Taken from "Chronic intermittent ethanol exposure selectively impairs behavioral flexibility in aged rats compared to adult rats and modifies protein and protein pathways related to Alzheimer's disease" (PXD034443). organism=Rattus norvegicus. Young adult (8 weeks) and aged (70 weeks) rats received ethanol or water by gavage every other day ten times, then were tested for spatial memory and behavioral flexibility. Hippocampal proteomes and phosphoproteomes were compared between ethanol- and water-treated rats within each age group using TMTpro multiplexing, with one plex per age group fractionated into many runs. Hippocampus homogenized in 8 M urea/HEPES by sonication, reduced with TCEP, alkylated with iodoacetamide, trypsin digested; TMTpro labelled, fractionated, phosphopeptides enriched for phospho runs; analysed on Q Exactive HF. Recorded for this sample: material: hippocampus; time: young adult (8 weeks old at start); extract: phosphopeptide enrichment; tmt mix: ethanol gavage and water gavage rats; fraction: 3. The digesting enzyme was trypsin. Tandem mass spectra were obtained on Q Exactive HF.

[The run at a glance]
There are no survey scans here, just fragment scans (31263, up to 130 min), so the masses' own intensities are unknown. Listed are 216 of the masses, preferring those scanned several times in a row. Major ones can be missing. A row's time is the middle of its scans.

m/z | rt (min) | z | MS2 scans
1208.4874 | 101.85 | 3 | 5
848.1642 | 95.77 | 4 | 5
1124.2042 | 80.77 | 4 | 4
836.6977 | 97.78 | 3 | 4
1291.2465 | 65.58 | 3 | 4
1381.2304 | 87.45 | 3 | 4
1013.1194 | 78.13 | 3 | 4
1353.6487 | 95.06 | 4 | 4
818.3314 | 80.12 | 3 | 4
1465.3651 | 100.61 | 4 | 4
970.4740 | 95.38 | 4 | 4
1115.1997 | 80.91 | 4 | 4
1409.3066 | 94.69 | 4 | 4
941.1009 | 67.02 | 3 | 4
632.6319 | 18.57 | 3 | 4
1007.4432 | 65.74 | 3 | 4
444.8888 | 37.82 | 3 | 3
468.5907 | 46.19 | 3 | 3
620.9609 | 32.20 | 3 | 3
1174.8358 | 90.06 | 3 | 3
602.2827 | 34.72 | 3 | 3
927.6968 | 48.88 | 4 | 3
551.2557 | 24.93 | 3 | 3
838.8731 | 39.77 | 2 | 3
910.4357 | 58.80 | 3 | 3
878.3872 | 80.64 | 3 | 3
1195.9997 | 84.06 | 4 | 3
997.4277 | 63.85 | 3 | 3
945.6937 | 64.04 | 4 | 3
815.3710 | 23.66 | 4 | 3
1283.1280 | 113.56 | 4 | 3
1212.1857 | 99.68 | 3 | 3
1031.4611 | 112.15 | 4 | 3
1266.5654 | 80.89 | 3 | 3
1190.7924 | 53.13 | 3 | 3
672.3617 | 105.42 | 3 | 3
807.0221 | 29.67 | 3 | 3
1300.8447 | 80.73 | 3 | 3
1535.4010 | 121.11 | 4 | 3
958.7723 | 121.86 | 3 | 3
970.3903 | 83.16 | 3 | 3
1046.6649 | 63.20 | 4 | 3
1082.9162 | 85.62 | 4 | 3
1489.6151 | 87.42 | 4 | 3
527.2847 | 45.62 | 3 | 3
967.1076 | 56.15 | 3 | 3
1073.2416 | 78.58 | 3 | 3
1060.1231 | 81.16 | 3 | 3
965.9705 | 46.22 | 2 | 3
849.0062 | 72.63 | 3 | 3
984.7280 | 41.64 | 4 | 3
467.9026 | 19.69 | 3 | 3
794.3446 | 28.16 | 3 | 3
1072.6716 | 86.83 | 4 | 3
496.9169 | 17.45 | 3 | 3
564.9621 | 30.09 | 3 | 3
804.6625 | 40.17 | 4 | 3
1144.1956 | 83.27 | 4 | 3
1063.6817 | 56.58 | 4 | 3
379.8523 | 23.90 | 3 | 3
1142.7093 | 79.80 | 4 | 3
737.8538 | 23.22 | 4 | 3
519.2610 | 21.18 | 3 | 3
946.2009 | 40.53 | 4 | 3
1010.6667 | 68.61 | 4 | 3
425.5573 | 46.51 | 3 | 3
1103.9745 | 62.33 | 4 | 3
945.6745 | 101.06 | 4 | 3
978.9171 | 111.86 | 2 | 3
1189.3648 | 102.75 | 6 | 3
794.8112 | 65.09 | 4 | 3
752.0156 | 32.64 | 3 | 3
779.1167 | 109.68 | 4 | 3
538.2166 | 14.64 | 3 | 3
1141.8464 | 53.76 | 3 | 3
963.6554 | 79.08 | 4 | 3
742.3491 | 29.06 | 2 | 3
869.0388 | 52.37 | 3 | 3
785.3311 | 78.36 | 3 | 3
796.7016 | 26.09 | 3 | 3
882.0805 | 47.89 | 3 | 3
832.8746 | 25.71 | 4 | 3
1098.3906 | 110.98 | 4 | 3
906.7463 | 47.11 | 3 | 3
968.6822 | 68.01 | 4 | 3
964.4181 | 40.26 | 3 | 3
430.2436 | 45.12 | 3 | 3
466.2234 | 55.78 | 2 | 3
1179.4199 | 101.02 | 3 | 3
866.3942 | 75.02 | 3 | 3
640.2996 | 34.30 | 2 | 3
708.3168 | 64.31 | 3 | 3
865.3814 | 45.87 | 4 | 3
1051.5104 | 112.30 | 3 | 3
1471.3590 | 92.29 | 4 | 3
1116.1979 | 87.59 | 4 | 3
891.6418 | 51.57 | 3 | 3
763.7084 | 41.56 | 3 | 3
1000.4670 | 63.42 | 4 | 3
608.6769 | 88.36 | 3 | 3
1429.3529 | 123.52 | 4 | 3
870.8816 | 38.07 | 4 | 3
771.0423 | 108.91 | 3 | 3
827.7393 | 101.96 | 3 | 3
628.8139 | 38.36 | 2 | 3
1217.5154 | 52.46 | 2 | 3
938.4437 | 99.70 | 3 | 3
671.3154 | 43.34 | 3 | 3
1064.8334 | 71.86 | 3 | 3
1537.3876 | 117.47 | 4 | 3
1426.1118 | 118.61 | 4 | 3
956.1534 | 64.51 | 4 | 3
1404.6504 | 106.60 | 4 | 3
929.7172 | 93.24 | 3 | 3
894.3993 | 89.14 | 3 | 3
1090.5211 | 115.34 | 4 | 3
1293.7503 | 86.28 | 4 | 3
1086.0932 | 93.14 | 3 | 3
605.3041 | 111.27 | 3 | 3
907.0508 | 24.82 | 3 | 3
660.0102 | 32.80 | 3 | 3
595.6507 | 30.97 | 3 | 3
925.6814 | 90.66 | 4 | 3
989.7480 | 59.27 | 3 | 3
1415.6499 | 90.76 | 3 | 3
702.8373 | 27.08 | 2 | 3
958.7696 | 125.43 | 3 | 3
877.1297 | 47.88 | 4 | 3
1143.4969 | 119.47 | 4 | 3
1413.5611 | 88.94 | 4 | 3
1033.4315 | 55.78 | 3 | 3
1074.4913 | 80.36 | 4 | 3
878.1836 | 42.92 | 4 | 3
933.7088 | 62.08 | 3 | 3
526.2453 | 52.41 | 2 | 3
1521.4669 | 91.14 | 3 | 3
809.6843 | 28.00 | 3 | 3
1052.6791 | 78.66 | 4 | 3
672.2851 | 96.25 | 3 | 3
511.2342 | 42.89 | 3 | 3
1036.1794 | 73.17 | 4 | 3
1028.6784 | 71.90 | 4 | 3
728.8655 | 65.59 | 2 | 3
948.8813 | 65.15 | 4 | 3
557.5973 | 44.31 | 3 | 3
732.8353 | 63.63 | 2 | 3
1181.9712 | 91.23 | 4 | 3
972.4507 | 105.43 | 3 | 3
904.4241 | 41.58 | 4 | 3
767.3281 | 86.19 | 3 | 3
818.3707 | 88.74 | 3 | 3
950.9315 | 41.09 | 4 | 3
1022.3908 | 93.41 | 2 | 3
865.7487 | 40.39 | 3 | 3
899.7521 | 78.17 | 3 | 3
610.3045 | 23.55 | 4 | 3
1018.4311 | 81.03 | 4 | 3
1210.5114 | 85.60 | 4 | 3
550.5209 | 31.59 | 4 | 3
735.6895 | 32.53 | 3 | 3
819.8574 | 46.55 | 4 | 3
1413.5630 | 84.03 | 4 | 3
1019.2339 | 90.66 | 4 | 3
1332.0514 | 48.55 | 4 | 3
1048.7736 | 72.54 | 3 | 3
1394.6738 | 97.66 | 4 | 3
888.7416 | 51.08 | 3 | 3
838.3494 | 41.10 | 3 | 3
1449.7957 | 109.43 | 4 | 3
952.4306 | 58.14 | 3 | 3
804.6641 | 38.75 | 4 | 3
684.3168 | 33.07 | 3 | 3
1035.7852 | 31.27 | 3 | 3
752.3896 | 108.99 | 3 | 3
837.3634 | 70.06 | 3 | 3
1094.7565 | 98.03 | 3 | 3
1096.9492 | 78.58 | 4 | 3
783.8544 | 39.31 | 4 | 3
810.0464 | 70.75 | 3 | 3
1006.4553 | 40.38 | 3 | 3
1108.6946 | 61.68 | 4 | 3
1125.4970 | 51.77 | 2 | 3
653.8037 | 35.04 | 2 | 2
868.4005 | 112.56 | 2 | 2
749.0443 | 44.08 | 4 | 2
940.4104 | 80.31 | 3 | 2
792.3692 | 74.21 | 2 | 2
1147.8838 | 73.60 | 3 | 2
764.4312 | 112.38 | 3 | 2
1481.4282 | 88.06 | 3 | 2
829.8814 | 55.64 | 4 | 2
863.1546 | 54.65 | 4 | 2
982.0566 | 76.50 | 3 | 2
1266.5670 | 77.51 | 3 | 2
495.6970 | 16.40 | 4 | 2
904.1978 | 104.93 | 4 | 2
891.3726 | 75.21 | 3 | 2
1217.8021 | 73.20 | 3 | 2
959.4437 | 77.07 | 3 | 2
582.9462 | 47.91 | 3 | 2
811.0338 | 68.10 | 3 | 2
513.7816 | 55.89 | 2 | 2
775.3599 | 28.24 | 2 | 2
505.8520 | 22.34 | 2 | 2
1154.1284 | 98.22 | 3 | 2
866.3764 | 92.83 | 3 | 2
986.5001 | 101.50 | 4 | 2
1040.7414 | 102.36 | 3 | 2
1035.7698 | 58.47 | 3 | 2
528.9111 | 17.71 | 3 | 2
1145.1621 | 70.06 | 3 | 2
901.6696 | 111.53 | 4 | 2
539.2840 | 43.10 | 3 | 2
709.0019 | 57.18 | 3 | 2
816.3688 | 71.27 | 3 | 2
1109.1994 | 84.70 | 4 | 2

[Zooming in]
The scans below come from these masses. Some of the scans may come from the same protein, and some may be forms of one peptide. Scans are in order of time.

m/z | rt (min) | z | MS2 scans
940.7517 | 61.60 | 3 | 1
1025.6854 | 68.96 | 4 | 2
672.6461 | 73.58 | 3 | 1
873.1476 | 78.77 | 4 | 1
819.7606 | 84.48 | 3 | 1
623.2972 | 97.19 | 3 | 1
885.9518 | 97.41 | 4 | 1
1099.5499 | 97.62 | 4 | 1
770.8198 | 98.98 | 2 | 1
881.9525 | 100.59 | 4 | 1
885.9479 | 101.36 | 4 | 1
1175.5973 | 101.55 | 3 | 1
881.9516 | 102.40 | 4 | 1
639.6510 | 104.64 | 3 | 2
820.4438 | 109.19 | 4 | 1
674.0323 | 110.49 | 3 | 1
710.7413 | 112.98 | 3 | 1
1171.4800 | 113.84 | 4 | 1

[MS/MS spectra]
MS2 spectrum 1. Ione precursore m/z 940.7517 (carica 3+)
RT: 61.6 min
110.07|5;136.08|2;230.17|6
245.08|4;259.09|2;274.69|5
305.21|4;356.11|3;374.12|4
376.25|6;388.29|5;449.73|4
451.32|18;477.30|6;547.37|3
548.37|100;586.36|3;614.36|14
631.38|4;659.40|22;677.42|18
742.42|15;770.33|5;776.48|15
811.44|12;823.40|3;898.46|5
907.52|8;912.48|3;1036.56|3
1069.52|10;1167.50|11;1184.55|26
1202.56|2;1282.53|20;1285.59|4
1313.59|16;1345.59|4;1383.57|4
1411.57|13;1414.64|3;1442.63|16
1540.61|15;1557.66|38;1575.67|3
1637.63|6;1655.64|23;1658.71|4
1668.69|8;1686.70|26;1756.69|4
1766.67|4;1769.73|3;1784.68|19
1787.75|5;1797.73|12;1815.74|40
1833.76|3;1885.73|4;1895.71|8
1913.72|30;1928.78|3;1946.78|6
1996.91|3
Identified fragments: y_1 +K(tmtpro) at 451.32; y_2 +P at 548.37; y_2²⁺ at 274.69; y_3 +E at 677.42; y_4 +V at 776.48; y_5 +M at 907.52; y_6 +E at 1036.56; b_1 +(tmtpro)-A at 376.25; b_2 +T at 477.30; b_3 +H at 614.36; b_4 +Q at 742.42; b_7 +S(ph)EE at 1167.50; b_8 +D at 1282.53; b_9 +E at 1411.57; b_10 +E at 1540.61; b_11 +D at 1655.64; b_12 +E at 1784.68; b_13 +E at 1913.72; y_3-H2O at 659.40; b_5-H3PO4 at 811.44; b_7-H3PO4 at 1069.52; b_8-H3PO4 at 1184.55; b_9-H3PO4 at 1313.59; b_10-H3PO4 at 1442.63; b_11-H3PO4 at 1557.66; b_11-H2O at 1637.63; b_12-H3PO4 at 1686.70; b_12-H2O at 1766.67; b_13-H3PO4 at 1815.74; b_13-H2O at 1895.71; b_14-H3PO4 at 1946.78; a_3 at 586.36; a_9 at 1383.57; a_12 at 1756.69; a_13 at 1885.73; int(ED) at 245.08; int(EE) at 259.09; int(EED-H2O) at 356.11; int(EED) at 374.12; immonium H at 110.07; whole tag at 305.21
Ranking:
* (tmtpro)-ATHQS(ph)EEDEEDEEMVEPK(tmtpro)	secure
From: Cytoplasmic dynein 1 intermediate chain 1 (Dync1i1, Q63100)

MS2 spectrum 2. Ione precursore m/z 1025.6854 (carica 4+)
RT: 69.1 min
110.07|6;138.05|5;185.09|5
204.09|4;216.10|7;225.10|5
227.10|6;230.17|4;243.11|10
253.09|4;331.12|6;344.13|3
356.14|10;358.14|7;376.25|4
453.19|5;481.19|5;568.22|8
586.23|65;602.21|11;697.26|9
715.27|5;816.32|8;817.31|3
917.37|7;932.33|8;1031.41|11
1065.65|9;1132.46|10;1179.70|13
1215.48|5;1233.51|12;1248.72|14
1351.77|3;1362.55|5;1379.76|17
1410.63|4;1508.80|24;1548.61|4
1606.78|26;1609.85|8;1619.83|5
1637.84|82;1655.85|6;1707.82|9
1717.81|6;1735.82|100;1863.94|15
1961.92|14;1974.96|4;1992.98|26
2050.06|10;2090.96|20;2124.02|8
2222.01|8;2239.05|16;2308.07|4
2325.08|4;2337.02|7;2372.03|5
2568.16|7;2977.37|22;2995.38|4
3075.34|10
Identified fragments: y_2 +HS at 243.11; y_3 +D at 358.14; y_5 +PM at 586.23; y_6 +E at 715.27; y_7 +T at 816.32; y_8 +T at 917.37; y_9 +N at 1031.41; y_10 +T at 1132.46; y_11 +T at 1233.51; y_12 +E at 1362.55; y_14 +DA at 1548.61; b_1 +(tmtpro)-A at 376.25; b_4 +QK(tmtpro)E at 1065.65; b_5 +N at 1179.70; b_8 +S(ph)ME at 1606.78; b_9 +E at 1735.82; b_11 +PE at 1961.92; b_12 +E at 2090.96; b_13 +M at 2222.01; b_14 +D at 2337.02; y_2-H2O at 225.10; y_5-H2O at 568.22; y_6-H2O at 697.26; y_11-H2O at 1215.48; b_6-H3PO4 at 1248.72; b_7-H3PO4 at 1379.76; b_8-H3PO4 at 1508.80; b_9-H3PO4 at 1637.84; b_9-H2O at 1717.81; b_11-H3PO4 at 1863.94; b_12-H3PO4 at 1992.98; b_13-H3PO4 at 2124.02; b_14-H3PO4 at 2239.05; a_9 at 1707.82; int(SQ) at 216.10; int(EP) at 227.10; int(DH) at 253.09; int(DSQ) at 331.12; int(PMD) at 344.13; int(EEP) at 356.14; int(PMDH) at 481.19; int(PEEMD) at 602.21; immonium H at 110.07
Ranking:
* (tmtpro)-AQK(tmtpro)ENS(ph)MEEPEEMDSQDAETTNTTEPMDHS	secure
From: Deubiquitinating protein VCPIP1 (Vcpip1, Q8CF97)

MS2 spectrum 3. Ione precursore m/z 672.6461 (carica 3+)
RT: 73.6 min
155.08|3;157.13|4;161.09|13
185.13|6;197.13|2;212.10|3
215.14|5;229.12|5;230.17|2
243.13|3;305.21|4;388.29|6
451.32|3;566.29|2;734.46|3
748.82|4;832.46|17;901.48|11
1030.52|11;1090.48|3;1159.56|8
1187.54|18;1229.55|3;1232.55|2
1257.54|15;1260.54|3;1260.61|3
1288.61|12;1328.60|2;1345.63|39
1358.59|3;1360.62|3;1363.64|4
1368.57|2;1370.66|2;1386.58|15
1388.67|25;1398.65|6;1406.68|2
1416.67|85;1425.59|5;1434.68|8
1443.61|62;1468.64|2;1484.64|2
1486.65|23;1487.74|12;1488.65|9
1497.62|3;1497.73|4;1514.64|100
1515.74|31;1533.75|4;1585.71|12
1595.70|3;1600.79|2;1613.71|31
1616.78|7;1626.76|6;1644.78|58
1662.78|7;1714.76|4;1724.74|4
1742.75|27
Identified fragments: y_2 +AA at 161.09; b_5 at 832.46; b_8 +S(ph)EE at 1257.54; b_9 +E at 1386.58; b_10 +G at 1443.61; b_11 +A at 1514.64; b_12 +V at 1613.71; b_13 +E at 1742.75; b_6-H3PO4 at 901.48; b_7-H3PO4 at 1030.52; b_8-H3PO4 at 1159.56; b_9-H3PO4 at 1288.61; b_9-H2O at 1368.57; b_10-H3PO4 at 1345.63; b_10-H2O at 1425.59; b_11-H3PO4 at 1416.67; b_11-NH3 at 1497.62; b_11-H2O²⁺ at 748.82; b_12-H3PO4 at 1515.74; b_12-H2O at 1595.70; b_13-H3PO4 at 1644.78; b_13-H2O at 1724.74; a_8 at 1229.55; a_9 at 1358.59; a_11 at 1486.65; a_12 at 1585.71; a_13 at 1714.76; int(LA-CO) at 157.13; int(LA) at 185.13; int(EL-CO) at 215.14; int(VE) at 229.12; int(EL) at 243.13; whole tag at 305.21
Ranking:
* (tmtpro)-ANRADS(ph)EEEGAVELAA	secure
From: Cytoplasmic dynein 1 intermediate chain 1 (Dync1i1, Q63100)

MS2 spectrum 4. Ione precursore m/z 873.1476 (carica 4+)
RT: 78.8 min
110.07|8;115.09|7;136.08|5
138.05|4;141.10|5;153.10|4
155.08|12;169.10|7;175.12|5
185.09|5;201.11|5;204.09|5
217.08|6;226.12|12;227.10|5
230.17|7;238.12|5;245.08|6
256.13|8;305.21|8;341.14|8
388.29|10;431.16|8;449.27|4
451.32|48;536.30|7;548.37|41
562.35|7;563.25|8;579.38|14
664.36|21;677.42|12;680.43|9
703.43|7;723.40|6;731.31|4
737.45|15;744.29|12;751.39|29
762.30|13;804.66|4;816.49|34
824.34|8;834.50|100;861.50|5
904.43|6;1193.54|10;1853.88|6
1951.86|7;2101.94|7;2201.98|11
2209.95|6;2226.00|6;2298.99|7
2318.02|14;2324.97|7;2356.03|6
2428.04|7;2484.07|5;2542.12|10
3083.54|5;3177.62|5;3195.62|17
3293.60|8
Compared with scan 1, this peptide measures about 669.33 Da heavier. Shared peaks include that scan's y_1, y_2 and y_3. Moved by the same mass: that scan's b_8 to 1951.86 (b_14 here), b_10 to 2209.95 (b_16 here), b_11 to 2324.97 (b_17 here).
Identified fragments: y_1 +K(tmtpro) at 451.32; y_2 +P at 548.37; y_3 +E at 677.42; b_14 at 1951.86; b_16 +EE at 2209.95; b_17 +D at 2324.97; b_14-H3PO4 at 1853.88; b_18-H3PO4 at 2356.03; immonium H at 110.07; whole tag at 305.21
Ranking:
* (tmtpro)-ETQT(ph)PLATHQSEEDEEDEEMVEPK(tmtpro)	favoured
* (tmtpro)-ET(ph)QTPLATHQSEEDEEDEEMVEPK(tmtpro)	outside chance
From: Cytoplasmic dynein 1 intermediate chain 1 (Dync1i1, Q63100)

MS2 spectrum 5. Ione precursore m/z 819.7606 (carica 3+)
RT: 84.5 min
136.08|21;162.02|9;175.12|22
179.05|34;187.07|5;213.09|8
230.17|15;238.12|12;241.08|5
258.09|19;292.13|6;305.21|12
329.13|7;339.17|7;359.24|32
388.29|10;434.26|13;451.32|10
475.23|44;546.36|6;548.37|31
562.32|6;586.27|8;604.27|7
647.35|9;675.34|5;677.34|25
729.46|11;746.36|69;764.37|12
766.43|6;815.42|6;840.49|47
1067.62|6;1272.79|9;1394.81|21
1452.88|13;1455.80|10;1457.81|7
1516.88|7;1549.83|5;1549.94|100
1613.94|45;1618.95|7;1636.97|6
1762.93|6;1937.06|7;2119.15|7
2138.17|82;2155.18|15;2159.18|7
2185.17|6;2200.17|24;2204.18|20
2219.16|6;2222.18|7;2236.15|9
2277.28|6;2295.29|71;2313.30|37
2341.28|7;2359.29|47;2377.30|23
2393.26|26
Identified fragments: y_1 +R at 175.12; y_3 +AI at 359.24; y_8 at 840.49; y_9 +K(tmtpro) at 1272.79; y_11 +PM(ox) at 1516.88; y_12 +P at 1613.94; y_15³⁺ +QDS(ph) at 675.34; b_1 +(tmtpro)-E at 434.26; b_2 +Q at 562.32; b_3 +D at 677.34; y_11-CH4SO at 1452.88; y_12-CH4SO at 1549.94; y_13-H2O at 1762.93; b_4-H3PO4 at 746.36; b_15-H3PO4 at 2185.17; b_15-CH4SO at 2219.16; whole tag at 305.21
Ranking:
* (tmtpro)-EQDS(ph)PPM(ox)K(tmtpro)PGVLDAIR	secure
From: Reticulon-1 (Rtn1, Q64548)

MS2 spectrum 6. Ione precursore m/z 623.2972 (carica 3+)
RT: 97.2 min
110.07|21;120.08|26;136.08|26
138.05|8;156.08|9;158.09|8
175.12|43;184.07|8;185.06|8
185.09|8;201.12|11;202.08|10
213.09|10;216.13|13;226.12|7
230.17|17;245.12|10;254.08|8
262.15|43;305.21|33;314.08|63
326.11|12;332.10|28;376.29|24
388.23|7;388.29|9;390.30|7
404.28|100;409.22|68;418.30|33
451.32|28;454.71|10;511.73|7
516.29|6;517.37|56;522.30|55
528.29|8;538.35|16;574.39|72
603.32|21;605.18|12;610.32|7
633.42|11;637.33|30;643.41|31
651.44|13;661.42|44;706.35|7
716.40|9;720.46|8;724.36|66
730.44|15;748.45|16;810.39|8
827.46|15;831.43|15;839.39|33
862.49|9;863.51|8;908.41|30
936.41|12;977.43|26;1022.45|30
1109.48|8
Identified fragments: y_1 +R at 175.12; y_2 +S at 262.15; y_3 +F at 409.22; y_4 +L at 522.30; y_5 +D at 637.33; y_6 +S at 724.36; y_7 +D at 839.39; b_1 +(tmtpro)-V at 404.28; b_2 +L at 517.37; b_3 +G at 574.39; b_4 +S at 661.42; b_5 +S at 748.45; b_6 +N at 862.49; y_1-NH3 at 158.09; y_2-NH3 at 245.12; y_6-H2O at 706.35; y_8-H3PO4 at 908.41; y_8-H3PO4²⁺ at 454.71; y_9-H3PO4 at 1022.45; y_9-H3PO4²⁺ at 511.73; y_10-H3PO4 at 1109.48; b_4-H2O at 643.41; b_5-H2O at 730.44; a_1 at 376.29; a_4 at 633.42; a_5 at 720.46; int(SN-H2O) at 184.07; int(SN) at 202.08; immonium F at 120.08; whole tag at 305.21
Ranking:
* (tmtpro)-VLGSSNS(ph)DSDLFSR	secure
From: non-specific serine/threonine protein kinase (Ttbk2, A0A8I6AER0)

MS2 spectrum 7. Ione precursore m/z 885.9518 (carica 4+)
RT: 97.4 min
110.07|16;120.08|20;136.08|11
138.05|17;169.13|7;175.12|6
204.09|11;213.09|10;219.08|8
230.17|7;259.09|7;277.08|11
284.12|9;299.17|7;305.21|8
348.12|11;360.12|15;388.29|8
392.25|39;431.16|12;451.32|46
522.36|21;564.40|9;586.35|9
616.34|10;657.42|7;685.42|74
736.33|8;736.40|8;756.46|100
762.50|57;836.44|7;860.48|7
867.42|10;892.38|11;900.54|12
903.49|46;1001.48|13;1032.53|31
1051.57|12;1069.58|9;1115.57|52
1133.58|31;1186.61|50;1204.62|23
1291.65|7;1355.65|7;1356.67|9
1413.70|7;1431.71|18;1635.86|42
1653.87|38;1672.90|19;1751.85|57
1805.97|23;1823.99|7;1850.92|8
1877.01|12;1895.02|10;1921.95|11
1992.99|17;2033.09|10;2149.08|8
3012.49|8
Identified fragments: y_1 +K(tmtpro) at 451.32; y_2 +L at 564.40; y_4 +PT at 762.50; y_9 at 1355.65; y_13 at 1751.85; y_14 +V at 1850.92; y_15 +A at 1921.95; y_16 +A at 1992.99; y_18 +GV at 2149.08; b_1 +(tmtpro)-S at 392.25; b_3 +PP at 586.35; b_4 +V at 685.42; b_5 +A at 756.46; b_6 +M(ox) at 903.49; b_7 +E at 1032.53; b_8 +T at 1133.58; b_9 +A at 1204.62; b_10 +S at 1291.65; y_13-H3PO4 at 1653.87; y_13-H2O²⁺ at 867.42; y_15-H3PO4 at 1823.99; y_16-H3PO4 at 1895.02; b_8-CH4SO at 1069.58; b_8-H2O at 1115.57; b_9-H2O at 1186.61; b_12-H2O at 1431.71; a_4 at 657.42; int(PD) at 213.09; int(AM(ox)) at 219.08; int(M(ox)E) at 277.08; int(PDA) at 284.12; int(GVAA) at 299.17; int(AM(ox)E) at 348.12; immonium H at 110.07; whole tag at 305.21
Ranking:
* (tmtpro)-SPPVAM(ox)ETASTGVAAVPDALDHSSS(ph)PTLK(tmtpro)	uncertain
* (tmtpro)-SPPVAM(ox)ETASTGVAAVPDALDHS(ph)SSPTLK(tmtpro)	outside chance
* (tmtpro)-SPPVAM(ox)ETASTGVAAVPDALDHSS(ph)SPTLK(tmtpro)	outside chance
From: Reticulon-1 (Rtn1, Q64548)

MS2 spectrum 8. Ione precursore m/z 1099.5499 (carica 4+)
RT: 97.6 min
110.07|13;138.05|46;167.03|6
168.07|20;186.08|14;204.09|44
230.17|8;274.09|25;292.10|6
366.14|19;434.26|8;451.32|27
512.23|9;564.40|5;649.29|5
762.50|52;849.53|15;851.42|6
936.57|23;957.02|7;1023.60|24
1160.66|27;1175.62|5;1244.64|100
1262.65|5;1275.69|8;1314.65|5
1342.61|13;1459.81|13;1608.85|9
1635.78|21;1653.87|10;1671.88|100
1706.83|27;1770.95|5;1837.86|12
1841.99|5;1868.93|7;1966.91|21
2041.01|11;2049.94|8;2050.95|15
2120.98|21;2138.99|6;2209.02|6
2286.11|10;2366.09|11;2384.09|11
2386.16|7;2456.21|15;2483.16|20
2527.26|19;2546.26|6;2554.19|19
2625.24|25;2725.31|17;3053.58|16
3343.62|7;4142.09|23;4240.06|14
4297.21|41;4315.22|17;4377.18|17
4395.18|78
Identified fragments: y_1 +K(tmtpro) at 451.32; y_2 +L at 564.40; y_4 +PT at 762.50; y_5 +S at 849.53; y_6 +S at 936.57; y_7 +S at 1023.60; y_8 +H at 1160.66; y_9 +D at 1275.69; y_11 +AL at 1459.81; y_13 +PD at 1671.88; y_14 +V at 1770.95; y_15 +A at 1841.99; y_16²⁺ +A at 957.02; y_28 at 3053.58; b_1 +(tmtpro)-E at 434.26; b_5 at 851.42; b_8 +PAR at 1175.62; b_9 +S(ph) at 1342.61; b_12 +PPV at 1635.78; b_13 +A at 1706.83; b_14 +M at 1837.86; b_15 +E at 1966.91; b_17 +TA at 2138.99; b_20 +STG at 2384.09; b_21 +V at 2483.16; b_22 +A at 2554.19; b_23 +A at 2625.24; y_13-H2O at 1653.87; b_9-H3PO4 at 1244.64; b_13-H3PO4 at 1608.85; b_15-H3PO4 at 1868.93; b_16-H2O at 2049.94; b_17-H3PO4 at 2041.01; b_17-H2O at 2120.98; b_20-H3PO4 at 2286.11; b_20-H2O at 2366.09; b_22-H3PO4 at 2456.21; b_23-H3PO4 at 2527.26; precursor at 4395.18; int(PDALD) at 512.23; int(PDALDH) at 649.29; immonium H at 110.07; b_16-H2O isotope at 2050.95
Ranking:
* (tmtpro)-ELC(cam)SGPARS(ph)PPVAMETASTGVAAVPDALDHSSSPTLK(tmtpro)	secure
From: a variant or close relative of Reticulon-1 (Rtn1, Q64548)

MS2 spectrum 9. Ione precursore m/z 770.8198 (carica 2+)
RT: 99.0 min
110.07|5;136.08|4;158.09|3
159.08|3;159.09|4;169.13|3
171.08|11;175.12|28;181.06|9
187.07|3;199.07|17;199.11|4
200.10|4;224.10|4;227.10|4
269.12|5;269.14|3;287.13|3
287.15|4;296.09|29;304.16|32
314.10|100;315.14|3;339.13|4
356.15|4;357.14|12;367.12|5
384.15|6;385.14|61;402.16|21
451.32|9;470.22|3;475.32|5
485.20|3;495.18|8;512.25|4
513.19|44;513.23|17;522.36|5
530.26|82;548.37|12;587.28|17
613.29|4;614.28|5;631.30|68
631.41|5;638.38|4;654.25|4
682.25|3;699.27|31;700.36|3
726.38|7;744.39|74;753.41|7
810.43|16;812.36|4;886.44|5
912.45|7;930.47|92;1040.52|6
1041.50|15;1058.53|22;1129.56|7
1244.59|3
Identified fragments: y_1 +R at 175.12; y_2 +E at 304.16; y_4 +PE at 530.26; y_5 +T at 631.30; y_6 +L at 744.39; y_7 +W at 930.47; y_8 +Q at 1058.53; y_9 +A at 1129.56; y_10 +D at 1244.59; y_1-NH3 at 158.09; y_2-NH3 at 287.13; y_4-H2O at 512.25; y_4-NH3 at 513.23; y_5-H2O at 613.29; y_5-NH3 at 614.28; y_6-H2O at 726.38; y_7-H2O at 912.45; y_8-H2O at 1040.52; y_8-NH3 at 1041.50; b_2-H3PO4 at 199.07; b_3-H3PO4 at 314.10; b_4-H3PO4 at 385.14; b_5-H3PO4 at 513.19; b_6-H3PO4 at 699.27; b_7-H3PO4 at 812.36; int(DA-CO) at 159.08; int(DA) at 187.07; int(TP) at 199.11; int(AQ) at 200.10; int(PE) at 227.10; int(QW-CO) at 287.15; int(QW) at 315.14; int(PEE) at 356.15; immonium W at 159.09
Ranking:
* (ac)-SS(ph)DAQWLTPEER	probable
* (ac)-S(ph)SDAQWLTPEER	outside chance
From: 4a-hydroxytetrahydrobiopterin dehydratase (rCG_24178, A6KAP8)

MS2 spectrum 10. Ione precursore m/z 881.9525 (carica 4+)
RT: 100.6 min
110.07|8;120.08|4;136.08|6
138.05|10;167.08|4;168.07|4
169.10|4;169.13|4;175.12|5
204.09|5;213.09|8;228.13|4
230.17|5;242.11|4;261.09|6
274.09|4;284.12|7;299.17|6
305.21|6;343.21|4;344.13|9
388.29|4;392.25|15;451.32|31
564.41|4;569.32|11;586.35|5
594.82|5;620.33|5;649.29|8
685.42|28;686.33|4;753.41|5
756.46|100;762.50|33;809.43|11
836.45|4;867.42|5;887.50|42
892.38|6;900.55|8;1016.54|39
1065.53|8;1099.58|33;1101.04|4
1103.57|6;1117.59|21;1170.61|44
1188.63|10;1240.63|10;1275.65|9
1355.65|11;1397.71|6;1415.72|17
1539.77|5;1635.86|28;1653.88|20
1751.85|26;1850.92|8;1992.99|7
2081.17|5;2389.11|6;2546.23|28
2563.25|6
Relative to scan 8, the neutral mass is about 870.39 Da lighter. The peaks in common include that scan's y_1, y_2 and y_4.
Identified fragments: y_1 +K(tmtpro) at 451.32; y_2 +L at 564.41; y_4 +PT at 762.50; y_7 +S(ph)SS at 1103.57; y_8 +H at 1240.63; y_9 +D at 1355.65; y_11 +AL at 1539.77; y_13 +PD at 1751.85; y_14 +V at 1850.92; y_16 +AA at 1992.99; b_1 +(tmtpro)-S at 392.25; b_3 +PP at 586.35; b_4 +V at 685.42; b_5 +A at 756.46; b_6 +M at 887.50; b_7 +E at 1016.54; b_8 +T at 1117.59; b_9 +A at 1188.63; b_10 +S at 1275.65; y_13-H3PO4 at 1653.88; y_13-H2O²⁺ at 867.42; b_8-H2O at 1099.58; b_9-H2O at 1170.61; b_12-H2O at 1415.72; int(PD) at 213.09; int(GVA) at 228.13; int(ME) at 261.09; int(PDA) at 284.12; int(GVAA) at 299.17; int(PDALDH) at 649.29; immonium H at 110.07; whole tag at 305.21
Ranking:
* (tmtpro)-SPPVAMETASTGVAAVPDALDHS(ph)SSPTLK(tmtpro)	probable
* (tmtpro)-SPPVAMETASTGVAAVPDALDHSSS(ph)PTLK(tmtpro)	outside chance
From: Reticulon-1 (Rtn1, Q64548)

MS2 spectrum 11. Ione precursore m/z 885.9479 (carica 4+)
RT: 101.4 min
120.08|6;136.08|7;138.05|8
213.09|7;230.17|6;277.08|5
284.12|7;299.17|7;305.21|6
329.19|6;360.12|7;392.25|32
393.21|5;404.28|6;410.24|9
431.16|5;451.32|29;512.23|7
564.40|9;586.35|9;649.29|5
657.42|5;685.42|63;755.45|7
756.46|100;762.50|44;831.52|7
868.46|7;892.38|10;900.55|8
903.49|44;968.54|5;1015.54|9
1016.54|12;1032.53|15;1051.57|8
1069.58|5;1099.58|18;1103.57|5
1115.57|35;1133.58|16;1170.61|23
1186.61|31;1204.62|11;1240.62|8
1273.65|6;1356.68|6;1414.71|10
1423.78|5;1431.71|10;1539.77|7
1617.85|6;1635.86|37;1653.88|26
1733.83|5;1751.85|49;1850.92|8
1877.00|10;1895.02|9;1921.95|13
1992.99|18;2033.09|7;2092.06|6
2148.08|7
Compared with scan 10, this peptide measures about 15.98 Da heavier. Recurring here: that scan's y_2, y_4, y_7, y_8, y_11, y_13, y_14 and y_16. Shifted by that mass: scan 10's b_6 to 903.49, b_7 to 1032.53, b_8 to 1133.58, b_9 to 1204.62.
Identified fragments: y_1 +K(tmtpro) at 451.32; y_2 +L at 564.40; y_4 +PT at 762.50; y_6 +SS(ph) at 1016.54; y_7 +S at 1103.57; y_8 +H at 1240.62; y_11 +ALD at 1539.77; y_13 +PD at 1751.85; y_14 +V at 1850.92; y_15 +A at 1921.95; y_16 +A at 1992.99; y_17 +V at 2092.06; b_1 +(tmtpro)-S at 392.25; b_3 +PP at 586.35; b_4 +V at 685.42; b_5 +A at 756.46; b_6 +M(ox) at 903.49; b_7 +E at 1032.53; b_8 +T at 1133.58; b_9 +A at 1204.62; y_5-H3PO4 at 831.52; y_13-H3PO4 at 1653.88; y_13-H2O at 1733.83; y_16-H3PO4 at 1895.02; b_7-CH4SO at 968.54; b_8-CH4SO at 1069.58; b_8-H2O at 1115.57; b_9-H2O at 1186.61; b_10-H2O at 1273.65; b_12-H2O at 1431.71; a_4 at 657.42; int(PD) at 213.09; int(M(ox)E) at 277.08; int(PDA) at 284.12; int(GVAA) at 299.17; int(PDALD) at 512.23; int(PDALDH) at 649.29; whole tag at 305.21
Ranking:
* (tmtpro)-SPPVAM(ox)ETASTGVAAVPDALDHSSS(ph)PTLK(tmtpro)	probable
* (tmtpro)-SPPVAM(ox)ETASTGVAAVPDALDHSS(ph)SPTLK(tmtpro)	outside chance
From: Reticulon-1 (Rtn1, Q64548)

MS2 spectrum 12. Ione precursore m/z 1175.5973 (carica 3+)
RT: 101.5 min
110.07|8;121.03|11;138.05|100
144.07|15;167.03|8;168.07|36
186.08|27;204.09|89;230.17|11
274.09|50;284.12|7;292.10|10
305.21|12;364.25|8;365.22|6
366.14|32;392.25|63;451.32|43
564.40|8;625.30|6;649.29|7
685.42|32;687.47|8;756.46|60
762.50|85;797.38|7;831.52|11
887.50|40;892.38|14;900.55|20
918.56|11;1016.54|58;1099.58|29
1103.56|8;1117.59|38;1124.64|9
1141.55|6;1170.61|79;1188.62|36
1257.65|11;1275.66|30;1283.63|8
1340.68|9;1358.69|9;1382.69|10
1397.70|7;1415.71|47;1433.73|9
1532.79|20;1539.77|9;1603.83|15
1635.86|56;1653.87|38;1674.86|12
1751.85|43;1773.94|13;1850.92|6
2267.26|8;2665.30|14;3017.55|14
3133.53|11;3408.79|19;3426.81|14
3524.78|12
Same neutral mass as scan 10, in a different charge state. The peaks in common include scan 10's b_10, y_1, y_2, y_4, y_7, y_11, y_13 and y_14.
Identified fragments: y_1 +K(tmtpro) at 451.32; y_2 +L at 564.40; y_4 +PT at 762.50; y_7 +S(ph)SS at 1103.56; y_11 at 1539.77; y_13 +PD at 1751.85; y_14 +V at 1850.92; y_28 at 3133.53; b_1 +(tmtpro)-S at 392.25; b_4 +PPV at 685.42; b_5 +A at 756.46; b_6 +M at 887.50; b_7 +E at 1016.54; b_8 +T at 1117.59; b_9 +A at 1188.62; b_10 +S at 1275.66; b_12 +TG at 1433.73; b_13 +V at 1532.79; b_14 +A at 1603.83; b_15 +A at 1674.86; b_16 +V at 1773.94; y_5-H2O at 831.52; y_6-H2O at 918.56; y_13-H3PO4 at 1653.87; b_8-H2O at 1099.58; b_9-H2O at 1170.61; b_10-H2O at 1257.65; b_11-H2O at 1358.69; b_12-H2O at 1415.71; b_25-H3PO4 at 2665.30; a_1 at 364.25; precursor at 3524.78; int(PDA) at 284.12; int(PPVA) at 365.22; int(PPVAME) at 625.30; int(PDALDH) at 649.29; immonium H at 110.07; whole tag at 305.21
Ranking:
* (tmtpro)-SPPVAMETASTGVAAVPDALDHS(ph)SSPTLK(tmtpro)	uncertain
* (tmtpro)-SPPVAMETASTGVAAVPDALDHSSS(ph)PTLK(tmtpro)	outside chance
From: Reticulon-1 (Rtn1, Q64548)

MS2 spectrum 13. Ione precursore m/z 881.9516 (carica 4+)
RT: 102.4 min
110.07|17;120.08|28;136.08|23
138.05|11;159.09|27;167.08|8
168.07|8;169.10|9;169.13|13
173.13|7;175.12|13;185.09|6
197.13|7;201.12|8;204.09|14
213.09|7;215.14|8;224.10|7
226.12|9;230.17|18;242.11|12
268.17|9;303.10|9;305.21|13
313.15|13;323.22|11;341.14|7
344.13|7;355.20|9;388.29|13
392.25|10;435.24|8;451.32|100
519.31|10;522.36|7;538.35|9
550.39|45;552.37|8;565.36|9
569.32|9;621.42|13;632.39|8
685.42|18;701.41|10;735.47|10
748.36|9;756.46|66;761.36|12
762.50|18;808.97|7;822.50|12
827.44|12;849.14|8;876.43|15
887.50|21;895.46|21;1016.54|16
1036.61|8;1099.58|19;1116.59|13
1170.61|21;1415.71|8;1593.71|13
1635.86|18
Same precursor as scan 10, but 2 min later. Recurring here: that scan's b_1, b_4, b_5, b_6, b_7, y_1 and y_4.
Identified fragments: y_1 +K(tmtpro) at 451.32; y_4 +PTL at 762.50; y_13²⁺ at 876.43; b_1 +(tmtpro)-S at 392.25; b_4 +PPV at 685.42; b_5 +A at 756.46; b_6 +M at 887.50; b_7 +E at 1016.54; y_13-H3PO4²⁺ at 827.44; b_8-H2O at 1099.58; b_9-H2O at 1170.61; b_12-H2O at 1415.71; int(PVA) at 268.17; immonium H at 110.07; whole tag at 305.21
Ranking:
* (tmtpro)-SPPVAMETASTGVAAVPDALDHS(ph)SSPTLK(tmtpro)	favoured
* (tmtpro)-SPPVAMETASTGVAAVPDALDHSSS(ph)PTLK(tmtpro)	outside chance
From: Reticulon-1 (Rtn1, Q64548)

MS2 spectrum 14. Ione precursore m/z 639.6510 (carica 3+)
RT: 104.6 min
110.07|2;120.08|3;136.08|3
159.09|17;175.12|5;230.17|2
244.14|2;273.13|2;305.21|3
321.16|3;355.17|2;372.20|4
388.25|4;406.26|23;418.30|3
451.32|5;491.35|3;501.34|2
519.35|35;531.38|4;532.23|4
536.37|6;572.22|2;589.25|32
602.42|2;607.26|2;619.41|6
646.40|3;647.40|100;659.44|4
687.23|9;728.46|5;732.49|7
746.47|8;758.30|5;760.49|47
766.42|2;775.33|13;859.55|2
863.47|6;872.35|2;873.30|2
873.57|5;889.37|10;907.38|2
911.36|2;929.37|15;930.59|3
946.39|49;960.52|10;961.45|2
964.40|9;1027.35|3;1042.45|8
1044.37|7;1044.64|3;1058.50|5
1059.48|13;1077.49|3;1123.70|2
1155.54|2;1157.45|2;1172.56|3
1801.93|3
Identified fragments: y_1 +R at 175.12; y_5 at 687.23; y_6 +W at 873.30; y_8 +GN at 1044.37; y_9 +I at 1157.45; b_1 +(tmtpro)-T at 406.26; b_2 +I at 519.35; b_3 +Q at 647.40; b_4 +I at 760.49; b_5 +I at 873.57; b_6 +G at 930.59; b_7 +N at 1044.64; y_2-H3PO4 at 244.14; y_3-H3PO4 at 372.20; y_4-H3PO4 at 532.23; y_5-H3PO4 at 589.25; y_6-H3PO4 at 775.33; y_7-H3PO4 at 889.37; y_8-H3PO4 at 946.39; y_8-NH3 at 1027.35; y_9-H3PO4 at 1059.48; y_10-H3PO4 at 1172.56; b_2-H2O at 501.34; a_2 at 491.35; a_3 at 619.41; a_4 at 732.49; immonium W at 159.09; whole tag at 305.21
Ranking:
* (tmtpro)-TIQIIGNWGC(cam)QS(ph)R	secure
From: Ras GTPase-activating protein 2 (Rasa2, Q63713)

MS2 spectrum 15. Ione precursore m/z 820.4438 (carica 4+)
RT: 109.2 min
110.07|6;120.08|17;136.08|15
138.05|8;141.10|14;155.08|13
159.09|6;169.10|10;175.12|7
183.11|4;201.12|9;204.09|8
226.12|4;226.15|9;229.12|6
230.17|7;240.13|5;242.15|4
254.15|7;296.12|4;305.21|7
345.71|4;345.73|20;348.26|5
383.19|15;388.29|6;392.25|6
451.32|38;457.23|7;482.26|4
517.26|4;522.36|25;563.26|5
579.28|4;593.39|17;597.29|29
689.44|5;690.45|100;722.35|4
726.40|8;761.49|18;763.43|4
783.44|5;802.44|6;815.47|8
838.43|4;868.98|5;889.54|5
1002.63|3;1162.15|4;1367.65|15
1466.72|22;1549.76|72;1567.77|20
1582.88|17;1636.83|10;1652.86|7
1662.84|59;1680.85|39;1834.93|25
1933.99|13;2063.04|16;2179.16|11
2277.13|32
Identified fragments: y_1 +K(tmtpro) at 451.32; y_2 +A at 522.36; y_3 +A at 593.39; y_4 +P at 690.45; y_4²⁺ at 345.73; y_5 +A at 761.49; y_6 +Q at 889.54; y_7 +I at 1002.63; b_5²⁺ at 457.23; b_7²⁺ +PD at 563.26; b_9 +LE at 1367.65; b_10 +V at 1466.72; b_11 +T at 1567.77; b_12 +L at 1680.85; b_14 +PG at 1834.93; b_15 +V at 1933.99; b_16 +E at 2063.04; b_18 +VD at 2277.13; b_5-H3PO4 at 815.47; b_11-H2O at 1549.76; b_12-H3PO4 at 1582.88; b_12-H2O at 1662.84; b_14-H3PO4²⁺ at 868.98; b_18-H3PO4 at 2179.16; a_12 at 1652.86; int(AP-CO) at 141.10; int(PG) at 155.08; int(AP) at 169.10; int(VT-H2O) at 183.11; int(VT) at 201.12; int(EV) at 229.12; int(APA) at 240.13; int(IQ) at 242.15; int(PGV) at 254.15; int(PGVE) at 383.19; int(PGVEV) at 482.26; int(PGVEVD) at 597.29; whole tag at 305.21
Ranking:
* (tmtpro)-GEVRS(ph)PDLEVTLPGVEVDIQAPAAK(tmtpro)	secure
From: AHNAK nucleoprotein 2 (Ahnak2, A0A8I6AAE1)

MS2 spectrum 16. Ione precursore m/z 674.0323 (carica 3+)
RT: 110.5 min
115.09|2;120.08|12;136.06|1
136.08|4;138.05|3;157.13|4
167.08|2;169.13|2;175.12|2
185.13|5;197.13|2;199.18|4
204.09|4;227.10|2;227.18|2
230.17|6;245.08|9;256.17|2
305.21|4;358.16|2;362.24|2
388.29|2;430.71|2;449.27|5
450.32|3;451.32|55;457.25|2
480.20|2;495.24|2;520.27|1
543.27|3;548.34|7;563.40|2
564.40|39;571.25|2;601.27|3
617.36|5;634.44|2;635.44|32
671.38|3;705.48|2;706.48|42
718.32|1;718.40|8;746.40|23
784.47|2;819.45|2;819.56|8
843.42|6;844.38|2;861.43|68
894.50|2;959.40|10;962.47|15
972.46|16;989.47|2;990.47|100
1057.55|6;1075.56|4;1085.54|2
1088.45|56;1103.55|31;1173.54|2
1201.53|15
Identified fragments: y_1 +K(tmtpro) at 451.32; y_2 +I at 564.40; y_3 +A at 635.44; y_4 +A at 706.48; y_5 +I at 819.56; b_1 +(tmtpro)-G at 362.24; b_2 +S at 449.27; b_3 +V at 548.34; b_5 +S(ph)E at 844.38; b_6 +D at 959.40; b_7 +E at 1088.45; b_8 +L at 1201.53; b_4-H3PO4 at 617.36; b_5-H3PO4 at 746.40; b_6-H3PO4 at 861.43; b_7-H3PO4 at 990.47; b_8-H3PO4 at 1103.55; a_8 at 1173.54; int(IA-CO) at 157.13; int(IA) at 185.13; int(LI-CO) at 199.18; int(LI) at 227.18; int(ED) at 245.08; int(IAA) at 256.17; int(DEL) at 358.16; whole tag at 305.21
Ranking:
* (tmtpro)-GSVS(ph)EDELIAAIK(tmtpro)	secure
From: Reticulon-1 (Rtn1, Q64548)

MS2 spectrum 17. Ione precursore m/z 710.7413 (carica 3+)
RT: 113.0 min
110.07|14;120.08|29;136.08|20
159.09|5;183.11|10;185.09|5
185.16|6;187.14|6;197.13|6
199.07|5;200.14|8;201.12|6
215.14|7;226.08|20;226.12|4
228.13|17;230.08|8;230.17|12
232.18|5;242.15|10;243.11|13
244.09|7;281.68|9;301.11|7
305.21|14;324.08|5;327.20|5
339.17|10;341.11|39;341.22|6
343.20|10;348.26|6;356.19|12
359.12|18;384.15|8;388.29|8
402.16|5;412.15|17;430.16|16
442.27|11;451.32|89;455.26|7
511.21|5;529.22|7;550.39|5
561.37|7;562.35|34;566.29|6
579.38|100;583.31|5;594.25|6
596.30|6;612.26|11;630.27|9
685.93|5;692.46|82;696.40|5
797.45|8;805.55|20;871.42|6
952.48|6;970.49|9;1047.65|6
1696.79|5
Identified fragments: y_1 +K(tmtpro) at 451.32; y_2 +Q at 579.38; y_3 +I at 692.46; y_4 +L at 805.55; y_6 +NQ at 1047.65; b_2 +EN at 244.09; b_3 +D at 359.12; b_4 +A at 430.16; b_5 +V at 529.22; b_6 +T at 630.27; b_8 +IQ at 871.42; b_9 +V at 970.49; y_2-H2O at 561.37; y_2-NH3 at 562.35; y_2-NH3²⁺ at 281.68; b_2-H2O at 226.08; b_3-H2O at 341.11; b_4-H2O at 412.15; b_5-H2O at 511.21; b_6-H2O at 612.26; b_9-H2O at 952.48; a_4 at 402.16; int(VT-H2O) at 183.11; int(TI-CO) at 187.14; int(TI-H2O) at 197.13; int(QV-CO) at 200.14; int(VT) at 201.12; int(TI) at 215.14; int(QV) at 228.13; int(ND) at 230.08; int(IQ) at 242.15; int(NQ) at 243.11; int(NDA) at 301.11; int(VLN) at 327.20; int(IQV) at 341.22; int(TIQ) at 343.20; int(LNQ) at 356.19; int(VTIQ) at 442.27; int(QVLN) at 455.26; whole tag at 305.21
Ranking:
* ENDAVTIQVLNQLIQK(tmtpro)	secure
From: Vacuolar protein sorting-associated protein 35 (Vps35, A0A8I6AI89)

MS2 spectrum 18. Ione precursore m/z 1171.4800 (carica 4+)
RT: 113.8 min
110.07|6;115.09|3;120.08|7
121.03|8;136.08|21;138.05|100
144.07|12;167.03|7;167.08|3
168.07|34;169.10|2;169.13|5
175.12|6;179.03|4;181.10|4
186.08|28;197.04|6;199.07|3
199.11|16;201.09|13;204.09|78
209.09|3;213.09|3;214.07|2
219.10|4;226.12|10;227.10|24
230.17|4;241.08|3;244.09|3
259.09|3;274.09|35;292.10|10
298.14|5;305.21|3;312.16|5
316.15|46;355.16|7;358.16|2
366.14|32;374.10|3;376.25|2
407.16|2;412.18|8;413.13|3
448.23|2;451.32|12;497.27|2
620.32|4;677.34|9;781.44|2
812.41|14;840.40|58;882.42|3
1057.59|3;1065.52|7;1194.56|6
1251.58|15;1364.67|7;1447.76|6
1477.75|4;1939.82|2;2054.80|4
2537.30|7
Identified fragments: y_2 +EA at 219.10; y_3 +P at 316.15; b_3 +(tmtpro)-GEE at 620.32; b_4 +G at 677.34; b_5 +Y at 840.40; b_7 +PQ at 1065.52; b_8 +E at 1194.56; b_9 +G at 1251.58; b_10 +I at 1364.67; b_11 +L at 1477.75; y_2-H2O at 201.09; y_3-H2O at 298.14; a_5 at 812.41; int(PVD) at 312.16; int(PQE) at 355.16; int(LED) at 358.16; int(YQD) at 407.16; int(PQEG) at 412.18; immonium Y at 136.08; whole tag at 305.21
Ranking:
* (tmtpro)-GEEGYPQEGILEDM(ox)PVDPSSEAYEM(ox)PS(ph)EEGYQDYEPEA	outside chance
* (tmtpro)-GEEGYPQEGILEDM(ox)PVDPSS(ph)EAYEM(ox)PSEEGYQDYEPEA	outside chance
* (tmtpro)-GEEGYPQEGILEDM(ox)PVDPS(ph)SEAYEM(ox)PSEEGYQDYEPEA	outside chance
* (tmtpro)-GEEGYPQEGILEDM(ox)PVDPSSEAYEM(ox)PSEEGYQDY(ph)EPEA	outside chance
From: Alpha-synuclein (Snca, P37377), if the peptide is right

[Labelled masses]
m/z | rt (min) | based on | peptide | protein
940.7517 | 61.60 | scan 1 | (tmtpro)-ATHQS(ph)EEDEEDEEMVEPK(tmtpro) | Dync1i1
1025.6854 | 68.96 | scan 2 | (tmtpro)-AQK(tmtpro)ENS(ph)MEEPEEMDSQDAETTNTTEPMDHS | Vcpip1
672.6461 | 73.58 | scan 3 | (tmtpro)-ANRADS(ph)EEEGAVELAA | Dync1i1
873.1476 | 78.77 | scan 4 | (tmtpro)-ETQT(ph)PLATHQSEEDEEDEEMVEPK(tmtpro) (site uncertain) | Dync1i1
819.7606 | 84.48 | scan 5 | (tmtpro)-EQDS(ph)PPM(ox)K(tmtpro)PGVLDAIR | Rtn1
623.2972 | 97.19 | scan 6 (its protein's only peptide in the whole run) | (tmtpro)-VLGSSNS(ph)DSDLFSR | Ttbk2 (rests on one peptide)
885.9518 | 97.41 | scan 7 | (tmtpro)-SPPVAM(ox)ETASTGVAAVPDALDHSSS(ph)PTLK(tmtpro) (site uncertain) | Rtn1
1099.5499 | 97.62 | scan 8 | (tmtpro)-ELC(cam)SGPARS(ph)PPVAMETASTGVAAVPDALDHSSSPTLK(tmtpro) | a variant or close relative of Rtn1
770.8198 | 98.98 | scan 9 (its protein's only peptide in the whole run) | (ac)-SS(ph)DAQWLTPEER (site uncertain) | 4a-hydroxytetrahydrobiopterin dehydratase (A6KAP8) (rests on one peptide)
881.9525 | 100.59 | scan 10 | (tmtpro)-SPPVAMETASTGVAAVPDALDHS(ph)SSPTLK(tmtpro) (site uncertain) | Rtn1
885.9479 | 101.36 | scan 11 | (tmtpro)-SPPVAM(ox)ETASTGVAAVPDALDHSSS(ph)PTLK(tmtpro) (site uncertain) | Rtn1
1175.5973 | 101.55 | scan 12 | (tmtpro)-SPPVAMETASTGVAAVPDALDHS(ph)SSPTLK(tmtpro) (site uncertain) | Rtn1
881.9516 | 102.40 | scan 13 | (tmtpro)-SPPVAMETASTGVAAVPDALDHS(ph)SSPTLK(tmtpro) (site uncertain) | Rtn1
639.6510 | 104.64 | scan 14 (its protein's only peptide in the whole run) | (tmtpro)-TIQIIGNWGC(cam)QS(ph)R | Rasa2 (rests on one peptide)
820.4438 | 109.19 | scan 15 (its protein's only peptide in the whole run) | (tmtpro)-GEVRS(ph)PDLEVTLPGVEVDIQAPAAK(tmtpro) | Ahnak2 (rests on one peptide)
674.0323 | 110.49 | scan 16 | (tmtpro)-GSVS(ph)EDELIAAIK(tmtpro) | Rtn1
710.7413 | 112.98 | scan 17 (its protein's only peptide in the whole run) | ENDAVTIQVLNQLIQK(tmtpro) | Vps35 (rests on one peptide)
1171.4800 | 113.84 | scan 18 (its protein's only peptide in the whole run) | (tmtpro)-GEEGYPQEGILEDM(ox)PVDPSSEAYEM(ox)PS(ph)EEGYQDYEPEA (only a guess) | Snca, if the peptide is right (rests on one peptide)

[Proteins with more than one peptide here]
- Scans 1, 3 and 4: 3 peptides of Cytoplasmic dynein 1 intermediate chain 1 (Dync1i1, Q63100). These scans cover residues 167-190 and 628-643 of its 643 residues.
- Scans 5, 7, 8, 10, 11, 12, 13 and 16: 4 peptides of Reticulon-1 (Rtn1, Q64548) or of its close relatives.